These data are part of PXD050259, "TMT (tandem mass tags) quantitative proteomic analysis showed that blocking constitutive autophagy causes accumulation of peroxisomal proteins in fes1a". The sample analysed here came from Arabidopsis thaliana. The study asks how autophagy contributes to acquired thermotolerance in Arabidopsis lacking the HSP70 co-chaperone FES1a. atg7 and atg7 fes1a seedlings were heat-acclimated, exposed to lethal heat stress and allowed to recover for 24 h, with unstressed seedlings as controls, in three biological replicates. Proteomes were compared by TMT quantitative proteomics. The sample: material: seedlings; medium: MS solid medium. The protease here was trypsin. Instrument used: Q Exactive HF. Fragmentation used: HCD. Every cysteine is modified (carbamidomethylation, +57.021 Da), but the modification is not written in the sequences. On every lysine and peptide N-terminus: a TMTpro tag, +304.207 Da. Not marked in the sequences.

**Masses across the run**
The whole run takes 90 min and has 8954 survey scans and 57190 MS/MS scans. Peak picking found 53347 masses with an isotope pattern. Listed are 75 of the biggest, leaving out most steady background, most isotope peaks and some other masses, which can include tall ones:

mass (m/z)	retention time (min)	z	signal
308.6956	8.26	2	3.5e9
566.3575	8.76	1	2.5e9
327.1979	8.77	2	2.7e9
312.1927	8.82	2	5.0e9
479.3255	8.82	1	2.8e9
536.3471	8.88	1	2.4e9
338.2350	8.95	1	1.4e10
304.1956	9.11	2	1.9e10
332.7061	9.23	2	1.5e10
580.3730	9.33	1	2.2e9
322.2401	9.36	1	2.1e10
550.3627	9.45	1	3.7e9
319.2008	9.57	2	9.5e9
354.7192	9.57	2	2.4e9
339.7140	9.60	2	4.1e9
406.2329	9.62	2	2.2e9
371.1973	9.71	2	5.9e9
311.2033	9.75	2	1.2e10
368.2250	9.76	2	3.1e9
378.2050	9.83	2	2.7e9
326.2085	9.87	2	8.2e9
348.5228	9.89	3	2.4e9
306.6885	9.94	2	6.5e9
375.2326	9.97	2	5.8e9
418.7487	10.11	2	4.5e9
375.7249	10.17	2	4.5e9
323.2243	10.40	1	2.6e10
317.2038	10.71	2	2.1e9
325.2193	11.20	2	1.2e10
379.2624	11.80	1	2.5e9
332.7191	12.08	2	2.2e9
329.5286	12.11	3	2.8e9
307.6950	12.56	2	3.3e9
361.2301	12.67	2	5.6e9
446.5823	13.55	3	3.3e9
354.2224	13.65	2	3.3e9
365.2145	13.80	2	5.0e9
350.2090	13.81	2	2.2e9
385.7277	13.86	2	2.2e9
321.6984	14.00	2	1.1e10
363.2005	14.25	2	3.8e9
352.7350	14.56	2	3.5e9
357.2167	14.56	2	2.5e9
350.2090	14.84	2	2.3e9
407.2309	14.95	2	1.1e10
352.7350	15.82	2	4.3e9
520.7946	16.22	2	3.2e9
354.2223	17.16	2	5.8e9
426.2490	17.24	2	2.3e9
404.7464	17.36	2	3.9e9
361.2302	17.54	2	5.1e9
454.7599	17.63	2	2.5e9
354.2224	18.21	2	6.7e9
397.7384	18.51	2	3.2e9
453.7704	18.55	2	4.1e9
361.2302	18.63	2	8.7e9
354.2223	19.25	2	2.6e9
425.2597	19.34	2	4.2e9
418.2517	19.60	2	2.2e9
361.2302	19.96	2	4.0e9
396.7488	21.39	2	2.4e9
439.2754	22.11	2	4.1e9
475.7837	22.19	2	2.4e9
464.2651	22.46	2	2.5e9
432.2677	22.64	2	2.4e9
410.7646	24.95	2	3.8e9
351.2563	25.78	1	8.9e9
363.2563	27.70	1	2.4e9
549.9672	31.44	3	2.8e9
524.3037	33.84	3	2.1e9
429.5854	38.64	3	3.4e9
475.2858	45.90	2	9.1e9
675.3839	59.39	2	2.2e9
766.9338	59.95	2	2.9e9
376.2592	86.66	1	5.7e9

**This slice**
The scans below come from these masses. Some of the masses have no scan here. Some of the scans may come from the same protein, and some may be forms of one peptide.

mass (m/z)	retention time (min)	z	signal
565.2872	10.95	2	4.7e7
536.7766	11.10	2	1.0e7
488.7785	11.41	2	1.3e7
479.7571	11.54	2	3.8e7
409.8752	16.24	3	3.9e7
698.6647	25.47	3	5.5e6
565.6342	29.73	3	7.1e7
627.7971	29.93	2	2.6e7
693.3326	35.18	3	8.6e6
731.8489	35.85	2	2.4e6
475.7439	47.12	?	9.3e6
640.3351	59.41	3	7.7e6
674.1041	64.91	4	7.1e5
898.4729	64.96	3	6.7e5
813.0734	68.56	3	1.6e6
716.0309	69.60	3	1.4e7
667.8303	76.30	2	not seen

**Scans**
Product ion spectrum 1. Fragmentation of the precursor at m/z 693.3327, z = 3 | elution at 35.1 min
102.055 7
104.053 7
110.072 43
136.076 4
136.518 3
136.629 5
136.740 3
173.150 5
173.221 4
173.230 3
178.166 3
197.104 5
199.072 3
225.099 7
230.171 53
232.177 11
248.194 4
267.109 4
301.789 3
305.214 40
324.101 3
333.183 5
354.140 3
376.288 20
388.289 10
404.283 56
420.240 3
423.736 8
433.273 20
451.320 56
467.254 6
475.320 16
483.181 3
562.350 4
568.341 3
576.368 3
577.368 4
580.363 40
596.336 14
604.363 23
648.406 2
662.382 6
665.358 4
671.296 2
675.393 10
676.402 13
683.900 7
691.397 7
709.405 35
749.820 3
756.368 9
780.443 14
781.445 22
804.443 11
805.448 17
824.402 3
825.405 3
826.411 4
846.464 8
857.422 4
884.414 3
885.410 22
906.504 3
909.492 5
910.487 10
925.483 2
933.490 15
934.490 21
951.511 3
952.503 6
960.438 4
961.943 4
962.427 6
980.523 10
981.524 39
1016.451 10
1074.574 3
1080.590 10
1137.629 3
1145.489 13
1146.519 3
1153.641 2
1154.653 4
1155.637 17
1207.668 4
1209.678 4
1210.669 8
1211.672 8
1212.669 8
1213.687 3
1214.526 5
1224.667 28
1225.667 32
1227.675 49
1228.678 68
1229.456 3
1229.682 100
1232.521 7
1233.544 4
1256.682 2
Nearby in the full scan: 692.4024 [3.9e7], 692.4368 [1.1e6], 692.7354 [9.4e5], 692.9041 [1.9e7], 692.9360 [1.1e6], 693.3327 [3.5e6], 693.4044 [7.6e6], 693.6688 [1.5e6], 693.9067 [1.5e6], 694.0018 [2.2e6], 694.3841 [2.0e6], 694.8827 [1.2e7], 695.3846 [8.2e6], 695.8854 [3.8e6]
Interpretation: QYCEMESHEEK (99%)
Source protein: Coatomer subunit delta (At5g05010, Q93Y22)
Assignments:
- 102.055: immonium E
- 104.053: immonium M
- 110.072: immonium H
- 136.076: immonium Y
- 305.214: intact tag
- 354.140: internal ESH
- 423.736: y4++
- 433.273: b1
- 451.320: y1
- 467.254: y5++
- 483.181: internal ESHE
- 562.350: y2-H2O
- 568.341: a2
- 580.363: y2
- 596.336: b2
- 691.397: y3-H2O
- 709.405: y3
- 749.820: b9++
- 756.368: b3
- 846.464: y4
- 885.410: b4
- 933.490: y5
- 1016.451: b5
- 1145.489: b6
- 1232.521: b7
Probable second peptide in the scan: VAEAEEK/2 at m/z 692.40, with b2 475.320, b3 604.363, y4 780.443, b5 804.443, y6 980.523

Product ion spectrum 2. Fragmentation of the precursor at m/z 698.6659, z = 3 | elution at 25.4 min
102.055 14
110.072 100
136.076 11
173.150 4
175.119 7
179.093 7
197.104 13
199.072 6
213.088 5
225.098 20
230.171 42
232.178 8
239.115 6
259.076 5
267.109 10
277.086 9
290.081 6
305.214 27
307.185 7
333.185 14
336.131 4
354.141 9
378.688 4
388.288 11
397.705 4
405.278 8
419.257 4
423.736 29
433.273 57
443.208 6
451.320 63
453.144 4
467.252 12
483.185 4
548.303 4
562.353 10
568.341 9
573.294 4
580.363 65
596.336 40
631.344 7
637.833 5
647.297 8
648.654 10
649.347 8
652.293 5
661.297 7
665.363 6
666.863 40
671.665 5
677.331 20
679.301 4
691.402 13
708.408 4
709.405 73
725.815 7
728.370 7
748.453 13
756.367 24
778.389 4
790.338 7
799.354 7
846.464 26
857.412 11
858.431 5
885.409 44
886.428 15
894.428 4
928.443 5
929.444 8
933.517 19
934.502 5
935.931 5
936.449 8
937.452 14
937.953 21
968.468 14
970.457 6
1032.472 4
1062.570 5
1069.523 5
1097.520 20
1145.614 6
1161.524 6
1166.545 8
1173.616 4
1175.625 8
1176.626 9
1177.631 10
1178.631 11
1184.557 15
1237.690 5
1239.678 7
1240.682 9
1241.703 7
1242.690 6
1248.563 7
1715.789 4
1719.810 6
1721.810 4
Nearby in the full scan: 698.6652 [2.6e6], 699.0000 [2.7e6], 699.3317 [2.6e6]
Against scan 1, this peptide measures about 16.00 Da heavier. Shared peaks include scan 1's b3, b4, y1, y2, y3, y4, y4++ and y5++.
Interpretation: QYCEM[+15.9949]ESHEEK (99%)
Source protein: Coatomer subunit delta (At5g05010, Q93Y22)
Assignments:
- 102.055: immonium E
- 110.072: immonium H
- 136.076: immonium Y
- 197.104: internal SH-CO
- 225.098: internal SH
- 239.115: internal HE-CO
- 259.076: internal EM[+15.9949]-H2O
- 267.109: internal HE
- 277.086: internal EM[+15.9949]
- 290.081: internal CE
- 305.214: intact tag
- 336.131: internal ESH-H2O
- 354.141: internal ESH
- 405.278: a1
- 423.736: y4++
- 433.273: b1
- 451.320: y1
- 453.144: internal YCE
- 467.252: y5++
- 483.185: internal ESHE
- 562.353: y2-H2O
- 568.341: a2
- 580.363: y2
- 596.336: b2
- 661.297: y8-NH3++
- 677.331: p-CH4SO+++
- 709.405: y3
- 728.370: a3
- 756.367: b3
- 846.464: y4
- 857.412: a4
- 885.409: b4

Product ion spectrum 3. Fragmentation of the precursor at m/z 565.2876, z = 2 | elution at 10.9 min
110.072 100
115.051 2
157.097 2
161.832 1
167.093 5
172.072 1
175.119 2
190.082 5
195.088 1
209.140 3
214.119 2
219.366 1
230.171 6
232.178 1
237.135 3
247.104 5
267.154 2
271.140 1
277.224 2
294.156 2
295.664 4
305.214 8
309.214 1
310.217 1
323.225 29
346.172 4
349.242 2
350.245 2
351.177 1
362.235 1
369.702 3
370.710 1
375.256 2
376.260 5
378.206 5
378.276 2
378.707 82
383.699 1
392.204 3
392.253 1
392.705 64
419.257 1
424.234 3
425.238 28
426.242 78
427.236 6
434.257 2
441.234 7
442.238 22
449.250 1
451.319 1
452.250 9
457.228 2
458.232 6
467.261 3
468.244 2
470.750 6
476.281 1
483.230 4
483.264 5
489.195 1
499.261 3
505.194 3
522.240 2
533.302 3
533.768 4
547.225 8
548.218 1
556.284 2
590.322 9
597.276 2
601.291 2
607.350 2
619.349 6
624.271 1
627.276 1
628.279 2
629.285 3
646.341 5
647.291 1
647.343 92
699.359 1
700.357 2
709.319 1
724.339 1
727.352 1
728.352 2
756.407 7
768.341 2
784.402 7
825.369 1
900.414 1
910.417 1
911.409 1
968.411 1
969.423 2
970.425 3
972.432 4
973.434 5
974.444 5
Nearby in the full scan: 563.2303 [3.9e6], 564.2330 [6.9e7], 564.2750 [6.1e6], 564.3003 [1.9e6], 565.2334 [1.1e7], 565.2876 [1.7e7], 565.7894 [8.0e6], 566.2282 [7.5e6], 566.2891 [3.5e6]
Interpretation: GGGGGGHVGGGG (99%)
Source protein: Uncharacterized protein (C24_LOCUS7448, A0A5S9WXD5)
Assignments:
- 110.072: immonium H
- 115.051: y2-H2O
- 157.097: internal VG
- 167.093: internal GH-CO
- 172.072: y3-H2O
- 190.082: y3
- 195.088: internal GH
- 209.140: internal HV-CO
- 214.119: internal VGG
- 237.135: internal HV
- 247.104: y4
- 271.140: internal VGGG
- 294.156: internal GHV
- 305.214: intact tag
- 346.172: y5
- 351.177: internal GGHV
- 362.235: b1
- 383.699: b7-H2O++
- 392.705: b7++
- 419.257: b2
- 442.238: b8++
- 470.750: b9++
- 476.281: b3
- 483.230: y6
- 499.261: b10++
- 533.302: b4
- 556.284: p-H2O++
- 590.322: b5
- 597.276: y8
- 619.349: a6
- 647.343: b6
- 756.407: a7
- 768.341: y11
- 784.402: b7

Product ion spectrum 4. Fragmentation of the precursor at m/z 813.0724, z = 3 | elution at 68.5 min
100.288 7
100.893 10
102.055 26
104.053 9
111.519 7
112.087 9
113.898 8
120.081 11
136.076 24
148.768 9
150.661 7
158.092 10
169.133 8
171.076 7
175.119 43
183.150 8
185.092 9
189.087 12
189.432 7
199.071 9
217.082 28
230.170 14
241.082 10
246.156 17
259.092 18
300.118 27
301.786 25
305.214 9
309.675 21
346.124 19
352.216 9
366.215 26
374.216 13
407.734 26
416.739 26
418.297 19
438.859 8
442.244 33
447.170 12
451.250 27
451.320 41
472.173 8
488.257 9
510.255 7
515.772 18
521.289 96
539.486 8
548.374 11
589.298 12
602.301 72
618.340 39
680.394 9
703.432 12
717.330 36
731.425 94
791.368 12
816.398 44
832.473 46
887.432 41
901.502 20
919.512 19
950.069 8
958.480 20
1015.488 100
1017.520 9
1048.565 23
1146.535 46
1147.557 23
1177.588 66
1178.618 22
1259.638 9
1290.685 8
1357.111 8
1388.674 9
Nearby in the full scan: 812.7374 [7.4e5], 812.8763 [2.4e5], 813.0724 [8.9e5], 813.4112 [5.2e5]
Interpretation: TDPITSEEIMGAAVDNNQAR with an M+1 precursor (99%)
Source protein: CHD3-type chromatin-remodeling factor PICKLE (PKL, Q9S775)
Assignments:
- 102.055: immonium E
- 104.053: immonium M
- 112.087: immonium R-NH3
- 158.092: y1-NH3
- 171.076: internal TS-H2O
- 175.119: y1
- 189.087: internal TS
- 199.071: internal SE-H2O
- 217.082: internal SE
- 241.082: internal EE-H2O
- 246.156: y2
- 259.092: internal EE
- 305.214: intact tag
- 346.124: internal SEE
- 374.216: y3
- 447.170: internal TSEE
- 488.257: y4
- 521.289: b2
- 602.301: y5
- 618.340: b3
- 703.432: a4
- 717.330: y6
- 731.425: b4
- 816.398: y7
- 832.473: b5
- 887.432: y8
- 901.502: b6-H2O
- 919.512: b6
- 958.480: y9
- 1015.488: y10
- 1048.565: b7
- 1146.535: y11
- 1177.588: b8
- 1259.638: y12
- 1290.685: b9
- 1388.674: y13

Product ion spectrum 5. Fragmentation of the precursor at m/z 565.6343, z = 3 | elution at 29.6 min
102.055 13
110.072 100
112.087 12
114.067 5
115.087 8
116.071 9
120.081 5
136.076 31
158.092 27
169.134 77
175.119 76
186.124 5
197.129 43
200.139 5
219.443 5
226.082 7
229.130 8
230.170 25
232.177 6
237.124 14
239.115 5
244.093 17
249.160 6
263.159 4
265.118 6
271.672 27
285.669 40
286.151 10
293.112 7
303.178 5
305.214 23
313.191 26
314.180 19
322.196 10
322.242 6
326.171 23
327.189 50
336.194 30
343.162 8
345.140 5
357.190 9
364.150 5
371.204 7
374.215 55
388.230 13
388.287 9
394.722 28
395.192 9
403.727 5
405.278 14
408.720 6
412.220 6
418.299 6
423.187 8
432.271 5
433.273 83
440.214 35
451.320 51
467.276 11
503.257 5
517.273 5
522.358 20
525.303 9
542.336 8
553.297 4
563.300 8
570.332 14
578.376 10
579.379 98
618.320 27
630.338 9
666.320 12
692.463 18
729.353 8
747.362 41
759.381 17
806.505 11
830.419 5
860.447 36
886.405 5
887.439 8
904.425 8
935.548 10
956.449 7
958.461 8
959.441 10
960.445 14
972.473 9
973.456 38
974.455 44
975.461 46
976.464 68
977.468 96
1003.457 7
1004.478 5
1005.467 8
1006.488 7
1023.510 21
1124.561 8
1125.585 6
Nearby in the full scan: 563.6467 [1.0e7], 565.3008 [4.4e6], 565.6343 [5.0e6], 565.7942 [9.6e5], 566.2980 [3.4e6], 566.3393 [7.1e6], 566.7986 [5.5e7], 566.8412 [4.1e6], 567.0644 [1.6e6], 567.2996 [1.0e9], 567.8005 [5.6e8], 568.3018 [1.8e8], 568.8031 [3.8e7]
Interpretation: QHTYIETENVR with an M+1 precursor (99%)
Source protein: Coatomer subunit delta (At5g05010, Q93Y22)
Assignments:
- 102.055: immonium E
- 110.072: immonium H
- 112.087: immonium R-NH3
- 136.076: immonium Y
- 158.092: y1-NH3
- 175.119: y1
- 285.669: b2++
- 305.214: intact tag
- 327.189: b3-H2O++
- 336.194: b3++
- 343.162: internal ENV
- 345.140: internal TEN
- 371.204: y3-NH3
- 388.230: y3
- 405.278: a1
- 408.720: b4-H2O++
- 433.273: b1
- 503.257: y8-H2O++
- 517.273: y4
- 542.336: a2
- 570.332: b2
- 618.320: y5
- 729.353: y6-H2O
- 747.362: y6
- 860.447: y7
- 1006.488: y8-NH3
- 1023.510: y8
- 1124.561: y9

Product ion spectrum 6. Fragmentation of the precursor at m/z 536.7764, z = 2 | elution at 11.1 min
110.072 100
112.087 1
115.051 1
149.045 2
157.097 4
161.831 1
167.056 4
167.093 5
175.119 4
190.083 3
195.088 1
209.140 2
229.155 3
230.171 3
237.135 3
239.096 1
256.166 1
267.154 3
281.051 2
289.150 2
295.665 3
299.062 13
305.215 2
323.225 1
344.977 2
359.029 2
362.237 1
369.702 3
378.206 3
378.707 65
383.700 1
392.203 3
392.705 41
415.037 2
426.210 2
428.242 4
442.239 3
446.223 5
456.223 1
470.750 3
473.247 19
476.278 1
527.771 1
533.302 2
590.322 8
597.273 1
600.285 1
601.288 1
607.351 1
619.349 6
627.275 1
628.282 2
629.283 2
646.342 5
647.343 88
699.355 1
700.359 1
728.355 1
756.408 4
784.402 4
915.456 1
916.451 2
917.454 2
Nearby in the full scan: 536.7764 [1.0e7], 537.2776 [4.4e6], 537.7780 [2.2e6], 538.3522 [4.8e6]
Relative to scan 3, this peptide measures about 57.02 Da lighter. Recurring here: scan 3's b4, b5, b6, b7, b7++, b8++, b9++ and y3. Moved by the same mass: scan 3's y5 to 289.150 (y4 here), y6 to 426.210 (y5 here).
Interpretation: GGGGGGHVGGG (99%)
Source protein: Uncharacterized protein (C24_LOCUS7448, A0A5S9WXD5)
Assignments:
- 110.072: immonium H
- 115.051: y2-H2O
- 157.097: internal VG
- 167.093: internal GH-CO
- 190.083: y3
- 195.088: internal GH
- 209.140: internal HV-CO
- 237.135: internal HV
- 289.150: y4
- 305.215: intact tag
- 362.237: b1
- 383.700: b7-H2O++
- 392.705: b7++
- 426.210: y5
- 442.239: b8++
- 470.750: b9++
- 476.278: b3
- 527.771: p-H2O++
- 533.302: b4
- 590.322: b5
- 597.273: y8
- 619.349: a6
- 647.343: b6
- 756.408: a7
- 784.402: b7

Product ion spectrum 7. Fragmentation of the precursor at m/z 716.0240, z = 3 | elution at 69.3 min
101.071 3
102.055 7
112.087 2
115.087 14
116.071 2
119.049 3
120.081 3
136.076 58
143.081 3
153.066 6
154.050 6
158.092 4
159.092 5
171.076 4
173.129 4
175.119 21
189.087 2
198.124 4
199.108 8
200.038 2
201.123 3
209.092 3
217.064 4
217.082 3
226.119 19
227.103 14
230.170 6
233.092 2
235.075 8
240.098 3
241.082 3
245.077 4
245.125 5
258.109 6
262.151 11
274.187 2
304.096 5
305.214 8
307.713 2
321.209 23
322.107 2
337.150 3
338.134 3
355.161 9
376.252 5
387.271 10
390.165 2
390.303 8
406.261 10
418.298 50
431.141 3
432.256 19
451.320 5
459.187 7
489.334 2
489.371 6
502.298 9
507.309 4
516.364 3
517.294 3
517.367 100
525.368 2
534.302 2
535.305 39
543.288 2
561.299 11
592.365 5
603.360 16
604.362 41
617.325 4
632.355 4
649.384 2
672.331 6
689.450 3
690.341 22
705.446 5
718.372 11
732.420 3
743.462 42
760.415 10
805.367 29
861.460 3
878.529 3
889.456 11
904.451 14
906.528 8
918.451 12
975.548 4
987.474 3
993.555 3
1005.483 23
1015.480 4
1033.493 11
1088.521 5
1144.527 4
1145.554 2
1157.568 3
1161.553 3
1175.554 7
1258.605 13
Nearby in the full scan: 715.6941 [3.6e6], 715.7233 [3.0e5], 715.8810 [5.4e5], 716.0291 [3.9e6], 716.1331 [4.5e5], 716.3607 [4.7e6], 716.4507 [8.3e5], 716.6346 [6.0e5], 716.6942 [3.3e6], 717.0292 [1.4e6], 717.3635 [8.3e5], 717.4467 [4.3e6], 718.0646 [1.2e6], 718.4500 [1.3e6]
Interpretation: LVPEYSM[+15.9949]SLDEEGISR with an M+1 precursor (90%)
Source protein: Coatomer subunit delta (At5g05010, Q93Y22)
Assignments:
- 102.055: immonium E
- 112.087: immonium R-NH3
- 136.076: immonium Y
- 158.092: y1-NH3
- 173.129: internal SL-CO
- 175.119: y1
- 199.108: internal PE-CO
- 201.123: internal SL
- 209.092: internal PE-H2O
- 217.064: internal SM[+15.9949]-H2O
- 217.082: internal DE-CO
- 227.103: internal PE
- 235.075: internal SM[+15.9949]
- 245.077: internal DE
- 245.125: y2-NH3
- 262.151: y2
- 304.096: internal SM[+15.9949]S-H2O
- 305.214: intact tag
- 322.107: internal SM[+15.9949]S
- 390.165: internal PEY
- 390.303: a1
- 418.298: b1
- 431.141: internal DEEG
- 432.256: y4
- 489.371: a2
- 517.367: b2
- 543.288: y5-H2O
- 561.299: y5
- 672.331: y6-H2O
- 690.341: y6
- 743.462: b4
- 805.367: y7
- 878.529: a5
- 906.528: b5
- 918.451: y8
- 975.548: b6-H2O
- 987.474: y9-H2O
- 993.555: b6
- 1005.483: y9
- 1088.521: y10-CH4SO
- 1175.554: y11-CH4SO

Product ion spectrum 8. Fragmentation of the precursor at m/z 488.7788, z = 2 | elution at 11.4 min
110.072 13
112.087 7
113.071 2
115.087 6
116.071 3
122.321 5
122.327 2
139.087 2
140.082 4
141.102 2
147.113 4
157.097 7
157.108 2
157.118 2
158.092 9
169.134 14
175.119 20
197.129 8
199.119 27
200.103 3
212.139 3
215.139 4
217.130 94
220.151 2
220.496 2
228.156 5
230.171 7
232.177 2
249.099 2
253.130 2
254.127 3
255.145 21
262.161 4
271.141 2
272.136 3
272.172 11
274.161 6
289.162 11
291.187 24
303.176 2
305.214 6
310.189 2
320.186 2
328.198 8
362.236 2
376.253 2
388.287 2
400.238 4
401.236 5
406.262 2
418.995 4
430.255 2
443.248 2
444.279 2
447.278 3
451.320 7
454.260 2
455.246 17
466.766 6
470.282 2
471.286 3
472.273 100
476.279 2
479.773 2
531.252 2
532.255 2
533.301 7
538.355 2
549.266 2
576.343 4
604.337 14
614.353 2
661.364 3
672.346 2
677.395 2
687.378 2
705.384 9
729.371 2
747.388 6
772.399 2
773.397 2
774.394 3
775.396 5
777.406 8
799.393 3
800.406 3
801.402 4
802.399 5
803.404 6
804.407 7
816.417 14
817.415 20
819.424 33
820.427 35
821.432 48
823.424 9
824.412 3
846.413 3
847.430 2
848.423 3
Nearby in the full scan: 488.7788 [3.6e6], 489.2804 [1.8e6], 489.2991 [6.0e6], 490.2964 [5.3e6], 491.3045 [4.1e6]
Interpretation: GGGGATPR (90%)
Source protein: Coatomer subunit delta (At5g05010, Q93Y22)
Assignments:
- 112.087: immonium R-NH3
- 157.108: y1-H2O
- 158.092: y1-NH3
- 175.119: y1
- 255.145: y2-NH3
- 271.141: y6-NH3++
- 272.172: y2
- 305.214: intact tag
- 362.236: b1
- 476.279: b3
- 479.773: p-H2O++
- 533.301: b4
- 576.343: a5
- 604.337: b5
- 677.395: a6
- 687.378: b6-H2O
- 705.384: b6

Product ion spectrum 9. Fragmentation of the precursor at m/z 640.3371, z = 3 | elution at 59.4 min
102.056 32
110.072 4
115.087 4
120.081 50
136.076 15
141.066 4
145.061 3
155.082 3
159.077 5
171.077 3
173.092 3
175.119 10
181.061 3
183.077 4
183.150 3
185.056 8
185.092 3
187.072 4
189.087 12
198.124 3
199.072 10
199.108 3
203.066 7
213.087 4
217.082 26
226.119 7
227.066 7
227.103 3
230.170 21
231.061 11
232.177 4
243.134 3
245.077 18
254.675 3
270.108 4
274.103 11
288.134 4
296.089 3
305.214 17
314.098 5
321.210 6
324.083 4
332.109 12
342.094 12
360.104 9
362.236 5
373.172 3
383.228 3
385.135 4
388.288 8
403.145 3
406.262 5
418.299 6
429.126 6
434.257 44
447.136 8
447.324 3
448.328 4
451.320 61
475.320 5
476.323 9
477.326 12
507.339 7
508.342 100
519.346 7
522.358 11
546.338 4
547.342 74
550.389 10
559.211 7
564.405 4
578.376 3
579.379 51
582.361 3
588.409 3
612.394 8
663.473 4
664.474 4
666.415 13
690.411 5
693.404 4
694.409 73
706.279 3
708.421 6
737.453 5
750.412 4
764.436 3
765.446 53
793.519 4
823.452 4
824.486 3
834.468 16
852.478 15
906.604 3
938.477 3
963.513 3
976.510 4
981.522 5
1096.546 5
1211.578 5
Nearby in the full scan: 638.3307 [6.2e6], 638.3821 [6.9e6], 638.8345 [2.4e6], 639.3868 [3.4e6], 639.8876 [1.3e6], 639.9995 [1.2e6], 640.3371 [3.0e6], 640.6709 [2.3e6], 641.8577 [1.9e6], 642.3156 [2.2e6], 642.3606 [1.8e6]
Interpretation: ELFASEDDEAGK (99%)
Source protein: CHD3-type chromatin-remodeling factor PICKLE (PKL, Q9S775)
Assignments:
- 102.056: immonium E
- 120.081: immonium F
- 141.066: internal AS-H2O
- 159.077: internal AS
- 189.087: internal SE-CO
- 199.072: internal SE-H2O
- 203.066: internal DD-CO
- 217.082: internal SE
- 227.066: internal ED-H2O
- 231.061: internal DD
- 245.077: internal ED
- 254.675: y2++
- 305.214: intact tag
- 314.098: internal SED-H2O
- 332.109: internal SED
- 342.094: internal EDD-H2O
- 360.104: internal EDD
- 403.145: internal ASED
- 406.262: a1
- 434.257: b1
- 447.136: internal SEDD
- 451.320: y1
- 508.342: y2
- 519.346: a2
- 547.342: b2
- 579.379: y3
- 666.415: a3
- 690.411: y4-H2O
- 694.409: b3
- 708.421: y4
- 737.453: a4
- 765.446: b4
- 823.452: y5
- 824.486: a5
- 834.468: b5-H2O
- 852.478: b5
- 938.477: y6
- 963.513: b6-H2O
- 981.522: b6
- 1096.546: b7
- 1211.578: b8

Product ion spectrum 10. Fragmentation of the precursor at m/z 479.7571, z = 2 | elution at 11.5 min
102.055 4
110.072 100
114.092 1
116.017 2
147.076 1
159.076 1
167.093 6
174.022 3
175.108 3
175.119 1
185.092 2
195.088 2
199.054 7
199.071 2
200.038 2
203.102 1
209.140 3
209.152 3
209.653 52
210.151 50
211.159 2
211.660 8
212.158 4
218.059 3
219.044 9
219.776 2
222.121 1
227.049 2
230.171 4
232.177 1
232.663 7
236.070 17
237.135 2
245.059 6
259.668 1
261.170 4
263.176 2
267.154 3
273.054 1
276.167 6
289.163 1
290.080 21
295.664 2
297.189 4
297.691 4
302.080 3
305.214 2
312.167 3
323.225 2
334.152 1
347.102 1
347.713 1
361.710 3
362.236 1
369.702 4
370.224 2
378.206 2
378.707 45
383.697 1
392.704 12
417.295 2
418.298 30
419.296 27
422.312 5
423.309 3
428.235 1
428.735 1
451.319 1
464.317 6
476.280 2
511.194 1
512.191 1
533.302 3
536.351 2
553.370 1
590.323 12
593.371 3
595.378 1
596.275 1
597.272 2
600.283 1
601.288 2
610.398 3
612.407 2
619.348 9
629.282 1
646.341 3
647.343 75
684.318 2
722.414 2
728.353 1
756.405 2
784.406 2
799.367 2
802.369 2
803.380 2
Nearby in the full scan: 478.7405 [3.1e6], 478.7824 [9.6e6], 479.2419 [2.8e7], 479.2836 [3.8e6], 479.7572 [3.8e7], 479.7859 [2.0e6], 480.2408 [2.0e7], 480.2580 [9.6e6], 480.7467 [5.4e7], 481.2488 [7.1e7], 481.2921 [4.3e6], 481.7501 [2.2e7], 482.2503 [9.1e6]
Against scan 6, this peptide measures about 114.04 Da lighter. Shared peaks include that scan's b1, b3, b4, b5, b6, b7 and b7++. Shifted by that mass: scan 6's y4 to 175.108 (y2 here), y5 to 312.167 (y3 here).
Interpretation: GGGGGGHVG (95%)
Source protein: Uncharacterized protein (C24_LOCUS7448, A0A5S9WXD5)
Assignments:
- 110.072: immonium H
- 175.108: y2
- 305.214: intact tag
- 312.167: y3
- 362.236: b1
- 383.697: b7-H2O++
- 392.704: b7++
- 476.280: b3
- 533.302: b4
- 590.323: b5
- 597.272: y8
- 619.348: a6
- 647.343: b6
- 756.405: a7
- 784.406: b7

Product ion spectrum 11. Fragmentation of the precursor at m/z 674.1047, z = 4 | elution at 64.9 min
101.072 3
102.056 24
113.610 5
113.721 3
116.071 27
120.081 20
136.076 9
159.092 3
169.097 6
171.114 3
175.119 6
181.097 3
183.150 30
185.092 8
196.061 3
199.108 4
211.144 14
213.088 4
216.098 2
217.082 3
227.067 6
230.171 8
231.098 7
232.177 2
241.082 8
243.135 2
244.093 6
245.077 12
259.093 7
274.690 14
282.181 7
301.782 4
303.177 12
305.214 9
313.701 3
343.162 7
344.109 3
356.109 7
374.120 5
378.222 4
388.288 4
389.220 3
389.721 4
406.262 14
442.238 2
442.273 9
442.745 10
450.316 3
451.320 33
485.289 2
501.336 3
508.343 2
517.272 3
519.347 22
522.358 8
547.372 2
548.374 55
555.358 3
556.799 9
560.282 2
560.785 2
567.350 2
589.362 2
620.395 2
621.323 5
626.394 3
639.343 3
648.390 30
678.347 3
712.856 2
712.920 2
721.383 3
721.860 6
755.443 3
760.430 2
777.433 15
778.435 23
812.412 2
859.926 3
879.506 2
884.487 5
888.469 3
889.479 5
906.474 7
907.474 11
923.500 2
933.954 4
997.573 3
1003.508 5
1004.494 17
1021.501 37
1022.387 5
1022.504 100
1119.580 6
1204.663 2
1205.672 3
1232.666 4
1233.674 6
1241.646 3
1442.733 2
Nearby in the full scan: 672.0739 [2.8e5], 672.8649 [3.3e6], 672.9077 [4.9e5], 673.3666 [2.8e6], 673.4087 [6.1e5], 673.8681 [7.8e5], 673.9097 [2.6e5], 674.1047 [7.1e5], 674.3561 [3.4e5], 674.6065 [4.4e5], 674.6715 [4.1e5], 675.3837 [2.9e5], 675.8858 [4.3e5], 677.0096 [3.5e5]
Interpretation: HIAEEIDENSPTFSDGVPK (99%)
Source protein: CHD3-type chromatin-remodeling factor PICKLE (PKL, Q9S775)
Assignments:
- 102.056: immonium E
- 120.081: immonium F
- 274.690: y2++
- 305.214: intact tag
- 313.701: b3++
- 378.222: b4++
- 442.273: b1
- 442.745: b5++
- 451.320: y1
- 548.374: y2
- 555.358: b2
- 556.799: b7++
- 621.323: b8++
- 626.394: b3
- 678.347: b9++
- 712.856: b10-H2O++
- 721.860: b10++
- 755.443: b4
- 884.487: b5
- 997.573: b6
- 1233.674: y9-H2O
- 1241.646: b8
- 1442.733: b10

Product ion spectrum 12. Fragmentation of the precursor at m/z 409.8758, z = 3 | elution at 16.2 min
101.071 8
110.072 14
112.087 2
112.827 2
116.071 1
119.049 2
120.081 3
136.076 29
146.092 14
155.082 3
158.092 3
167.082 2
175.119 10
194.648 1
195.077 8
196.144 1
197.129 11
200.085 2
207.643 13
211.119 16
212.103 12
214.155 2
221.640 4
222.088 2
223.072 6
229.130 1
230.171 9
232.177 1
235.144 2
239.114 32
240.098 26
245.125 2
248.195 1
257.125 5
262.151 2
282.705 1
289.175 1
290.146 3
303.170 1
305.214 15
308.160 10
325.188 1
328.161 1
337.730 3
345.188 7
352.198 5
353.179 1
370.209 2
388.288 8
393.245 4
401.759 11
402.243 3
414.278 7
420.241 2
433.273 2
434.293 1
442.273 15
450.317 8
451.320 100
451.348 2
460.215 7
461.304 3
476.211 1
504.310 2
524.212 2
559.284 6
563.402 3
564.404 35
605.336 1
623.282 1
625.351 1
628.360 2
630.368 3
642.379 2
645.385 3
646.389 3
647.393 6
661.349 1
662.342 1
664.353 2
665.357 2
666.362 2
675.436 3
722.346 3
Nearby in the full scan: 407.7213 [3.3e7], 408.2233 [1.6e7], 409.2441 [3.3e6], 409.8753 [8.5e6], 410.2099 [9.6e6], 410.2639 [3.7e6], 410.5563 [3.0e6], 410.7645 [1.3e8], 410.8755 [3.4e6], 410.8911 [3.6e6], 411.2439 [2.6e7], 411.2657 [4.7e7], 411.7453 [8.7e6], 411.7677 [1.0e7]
Interpretation: HYVDM[+15.9949]SR (95%)
Source protein: Coatomer subunit delta (At5g05010, Q93Y22)
Assignments:
- 110.072: immonium H
- 112.087: immonium R-NH3
- 136.076: immonium Y
- 158.092: y1-NH3
- 175.119: y1
- 221.640: b1++
- 245.125: y2-NH3
- 262.151: y2
- 303.170: b2++
- 305.214: intact tag
- 345.188: y3-CH4SO
- 414.278: a1
- 442.273: b1
- 460.215: y4-CH4SO
- 524.212: y4
- 559.284: y5-CH4SO
- 605.336: b2
- 623.282: y5
- 722.346: y6-CH4SO

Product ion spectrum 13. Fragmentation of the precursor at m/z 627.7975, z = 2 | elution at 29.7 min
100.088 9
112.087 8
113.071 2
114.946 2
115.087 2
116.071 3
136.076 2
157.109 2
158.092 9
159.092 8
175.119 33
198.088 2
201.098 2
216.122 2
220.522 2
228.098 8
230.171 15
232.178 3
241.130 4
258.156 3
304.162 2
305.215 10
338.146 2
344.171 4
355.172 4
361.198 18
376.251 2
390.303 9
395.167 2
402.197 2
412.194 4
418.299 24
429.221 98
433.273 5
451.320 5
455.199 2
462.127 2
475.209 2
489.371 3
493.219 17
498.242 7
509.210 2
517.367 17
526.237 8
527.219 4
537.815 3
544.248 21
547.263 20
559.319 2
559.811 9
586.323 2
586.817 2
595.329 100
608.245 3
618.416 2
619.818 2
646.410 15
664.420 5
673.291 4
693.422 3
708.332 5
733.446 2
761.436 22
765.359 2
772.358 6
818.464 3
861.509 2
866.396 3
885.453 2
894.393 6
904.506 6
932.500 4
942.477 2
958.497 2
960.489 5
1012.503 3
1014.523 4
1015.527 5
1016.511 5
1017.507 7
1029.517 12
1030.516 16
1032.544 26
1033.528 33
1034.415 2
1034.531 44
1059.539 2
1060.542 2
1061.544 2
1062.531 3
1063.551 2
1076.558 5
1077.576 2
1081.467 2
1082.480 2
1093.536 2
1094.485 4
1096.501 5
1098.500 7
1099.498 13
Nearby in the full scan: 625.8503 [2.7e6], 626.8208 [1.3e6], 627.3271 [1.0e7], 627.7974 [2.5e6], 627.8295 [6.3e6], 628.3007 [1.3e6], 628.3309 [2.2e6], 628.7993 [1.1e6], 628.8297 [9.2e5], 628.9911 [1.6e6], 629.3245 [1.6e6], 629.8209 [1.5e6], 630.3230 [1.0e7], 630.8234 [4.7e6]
Interpretation: QCDGEWR (90%)
Source protein: Coatomer subunit delta (At5g05010, Q93Y22)
Assignments:
- 112.087: immonium R-NH3
- 157.109: y1-H2O
- 158.092: y1-NH3
- 159.092: immonium W
- 175.119: y1
- 305.215: intact tag
- 344.171: y2-NH3
- 361.198: y2
- 433.273: b1
- 547.263: y4
- 708.332: b3
- 765.359: b4
- 866.396: a5
- 894.393: b5

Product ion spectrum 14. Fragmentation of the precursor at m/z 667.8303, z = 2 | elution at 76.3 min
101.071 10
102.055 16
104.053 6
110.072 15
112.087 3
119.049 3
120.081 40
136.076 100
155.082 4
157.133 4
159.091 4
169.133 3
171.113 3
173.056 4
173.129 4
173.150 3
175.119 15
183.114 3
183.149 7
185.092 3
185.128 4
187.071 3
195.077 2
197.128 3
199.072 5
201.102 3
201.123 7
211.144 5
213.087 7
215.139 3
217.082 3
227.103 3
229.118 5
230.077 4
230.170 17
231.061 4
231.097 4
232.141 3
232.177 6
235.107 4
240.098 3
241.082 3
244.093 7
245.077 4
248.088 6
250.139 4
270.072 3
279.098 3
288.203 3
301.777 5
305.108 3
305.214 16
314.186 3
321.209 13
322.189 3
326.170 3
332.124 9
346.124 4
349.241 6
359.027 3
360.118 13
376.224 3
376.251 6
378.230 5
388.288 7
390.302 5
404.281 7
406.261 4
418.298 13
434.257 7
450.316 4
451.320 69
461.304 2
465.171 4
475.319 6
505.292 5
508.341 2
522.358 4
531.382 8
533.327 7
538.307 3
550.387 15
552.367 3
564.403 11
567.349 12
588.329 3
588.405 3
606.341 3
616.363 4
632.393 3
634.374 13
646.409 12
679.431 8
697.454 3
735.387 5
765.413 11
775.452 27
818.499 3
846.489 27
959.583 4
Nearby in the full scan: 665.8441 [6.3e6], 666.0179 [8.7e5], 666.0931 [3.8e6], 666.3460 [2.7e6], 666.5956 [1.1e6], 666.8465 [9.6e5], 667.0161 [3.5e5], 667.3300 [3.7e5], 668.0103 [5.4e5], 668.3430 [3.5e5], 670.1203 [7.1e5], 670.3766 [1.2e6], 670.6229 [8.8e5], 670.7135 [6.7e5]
Interpretation: unidentified

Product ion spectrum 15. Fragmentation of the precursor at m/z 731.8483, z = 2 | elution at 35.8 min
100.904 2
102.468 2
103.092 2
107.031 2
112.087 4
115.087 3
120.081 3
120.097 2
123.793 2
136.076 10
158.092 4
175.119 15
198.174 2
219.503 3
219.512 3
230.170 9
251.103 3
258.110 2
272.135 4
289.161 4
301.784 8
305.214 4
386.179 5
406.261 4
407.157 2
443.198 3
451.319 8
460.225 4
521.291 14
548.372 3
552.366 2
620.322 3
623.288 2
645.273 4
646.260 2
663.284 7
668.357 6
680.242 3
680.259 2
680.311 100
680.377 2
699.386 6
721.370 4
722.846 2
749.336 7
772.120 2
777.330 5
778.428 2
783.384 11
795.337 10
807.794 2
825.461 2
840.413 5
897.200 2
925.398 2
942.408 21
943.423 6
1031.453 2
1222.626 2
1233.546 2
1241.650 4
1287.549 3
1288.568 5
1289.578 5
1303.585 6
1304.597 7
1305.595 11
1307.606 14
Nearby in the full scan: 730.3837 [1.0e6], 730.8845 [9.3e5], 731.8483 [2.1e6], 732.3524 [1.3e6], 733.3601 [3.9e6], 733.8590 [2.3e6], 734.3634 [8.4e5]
Interpretation: TDFN[+0.9840]GYGNNR (99%)
Source protein: Nuclear transport factor 2 (NTF2) family protein with RNA binding (RRM-RBD-RNP motifs) domain-containing protein (At3g25150, F4J8X6)
Assignments:
- 112.087: immonium R-NH3
- 120.081: immonium F
- 136.076: immonium Y
- 158.092: y1-NH3
- 175.119: y1
- 272.135: y2-NH3
- 289.161: y2
- 305.214: intact tag
- 386.179: y3-NH3
- 406.261: b1
- 443.198: y4-NH3
- 460.225: y4
- 521.291: b2
- 623.288: y5
- 663.284: y6-NH3
- 668.357: b3
- 680.311: y6
- 722.846: p-H2O++
- 783.384: b4
- 795.337: y7
- 840.413: b5
- 942.408: y8
- 1288.568: b9
- 1289.578: b9 M+1

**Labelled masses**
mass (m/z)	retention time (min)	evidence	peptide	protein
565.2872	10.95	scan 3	GGGGGGHVGGGG	Uncharacterized protein (A0A5S9WXD5)
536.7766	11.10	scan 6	GGGGGGHVGGG	Uncharacterized protein (A0A5S9WXD5)
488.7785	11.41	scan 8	GGGGATPR	At5g05010
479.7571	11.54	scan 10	GGGGGGHVG	Uncharacterized protein (A0A5S9WXD5)
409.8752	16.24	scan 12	HYVDM[+15.9949]SR	At5g05010
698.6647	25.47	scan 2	QYCEM[+15.9949]ESHEEK	At5g05010
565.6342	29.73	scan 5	QHTYIETENVR with an M+1 precursor	At5g05010
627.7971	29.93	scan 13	QCDGEWR	At5g05010
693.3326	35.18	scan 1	QYCEMESHEEK	At5g05010
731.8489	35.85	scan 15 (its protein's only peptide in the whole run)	TDFN[+0.9840]GYGNNR	Nuclear transport factor 2 (NTF2) family protein with RNA binding (RRM-RBD-RNP motifs) domain-containing protein (F4J8X6) (rests on one peptide)
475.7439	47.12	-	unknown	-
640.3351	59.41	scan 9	ELFASEDDEAGK	PKL
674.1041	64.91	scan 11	HIAEEIDENSPTFSDGVPK	PKL
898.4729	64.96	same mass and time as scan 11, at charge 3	HIAEEIDENSPTFSDGVPK	PKL
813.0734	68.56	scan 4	TDPITSEEIMGAAVDNNQAR with an M+1 precursor	PKL
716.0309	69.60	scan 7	LVPEYSM[+15.9949]SLDEEGISR with an M+1 precursor	At5g05010
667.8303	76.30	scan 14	unknown	-

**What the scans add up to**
- Scans 1, 2, 5, 7, 8, 12 and 13: 6 peptides of Coatomer subunit delta (At5g05010, Q93Y22). These scans cover residues 20-26, 45-55, 89-104, 132-142, 437-443 and 505-512 of its 527 residues.
- Scans 3, 6 and 10: 3 peptides of Uncharacterized protein (C24_LOCUS7448, A0A5S9WXD5). These scans cover residues 267-278 of its 309 residues.
- Scans 4, 9 and 11: 3 peptides of CHD3-type chromatin-remodeling factor PICKLE (PKL, Q9S775). These scans cover residues 767-778, 1000-1018 and 1237-1256 of its 1384 residues.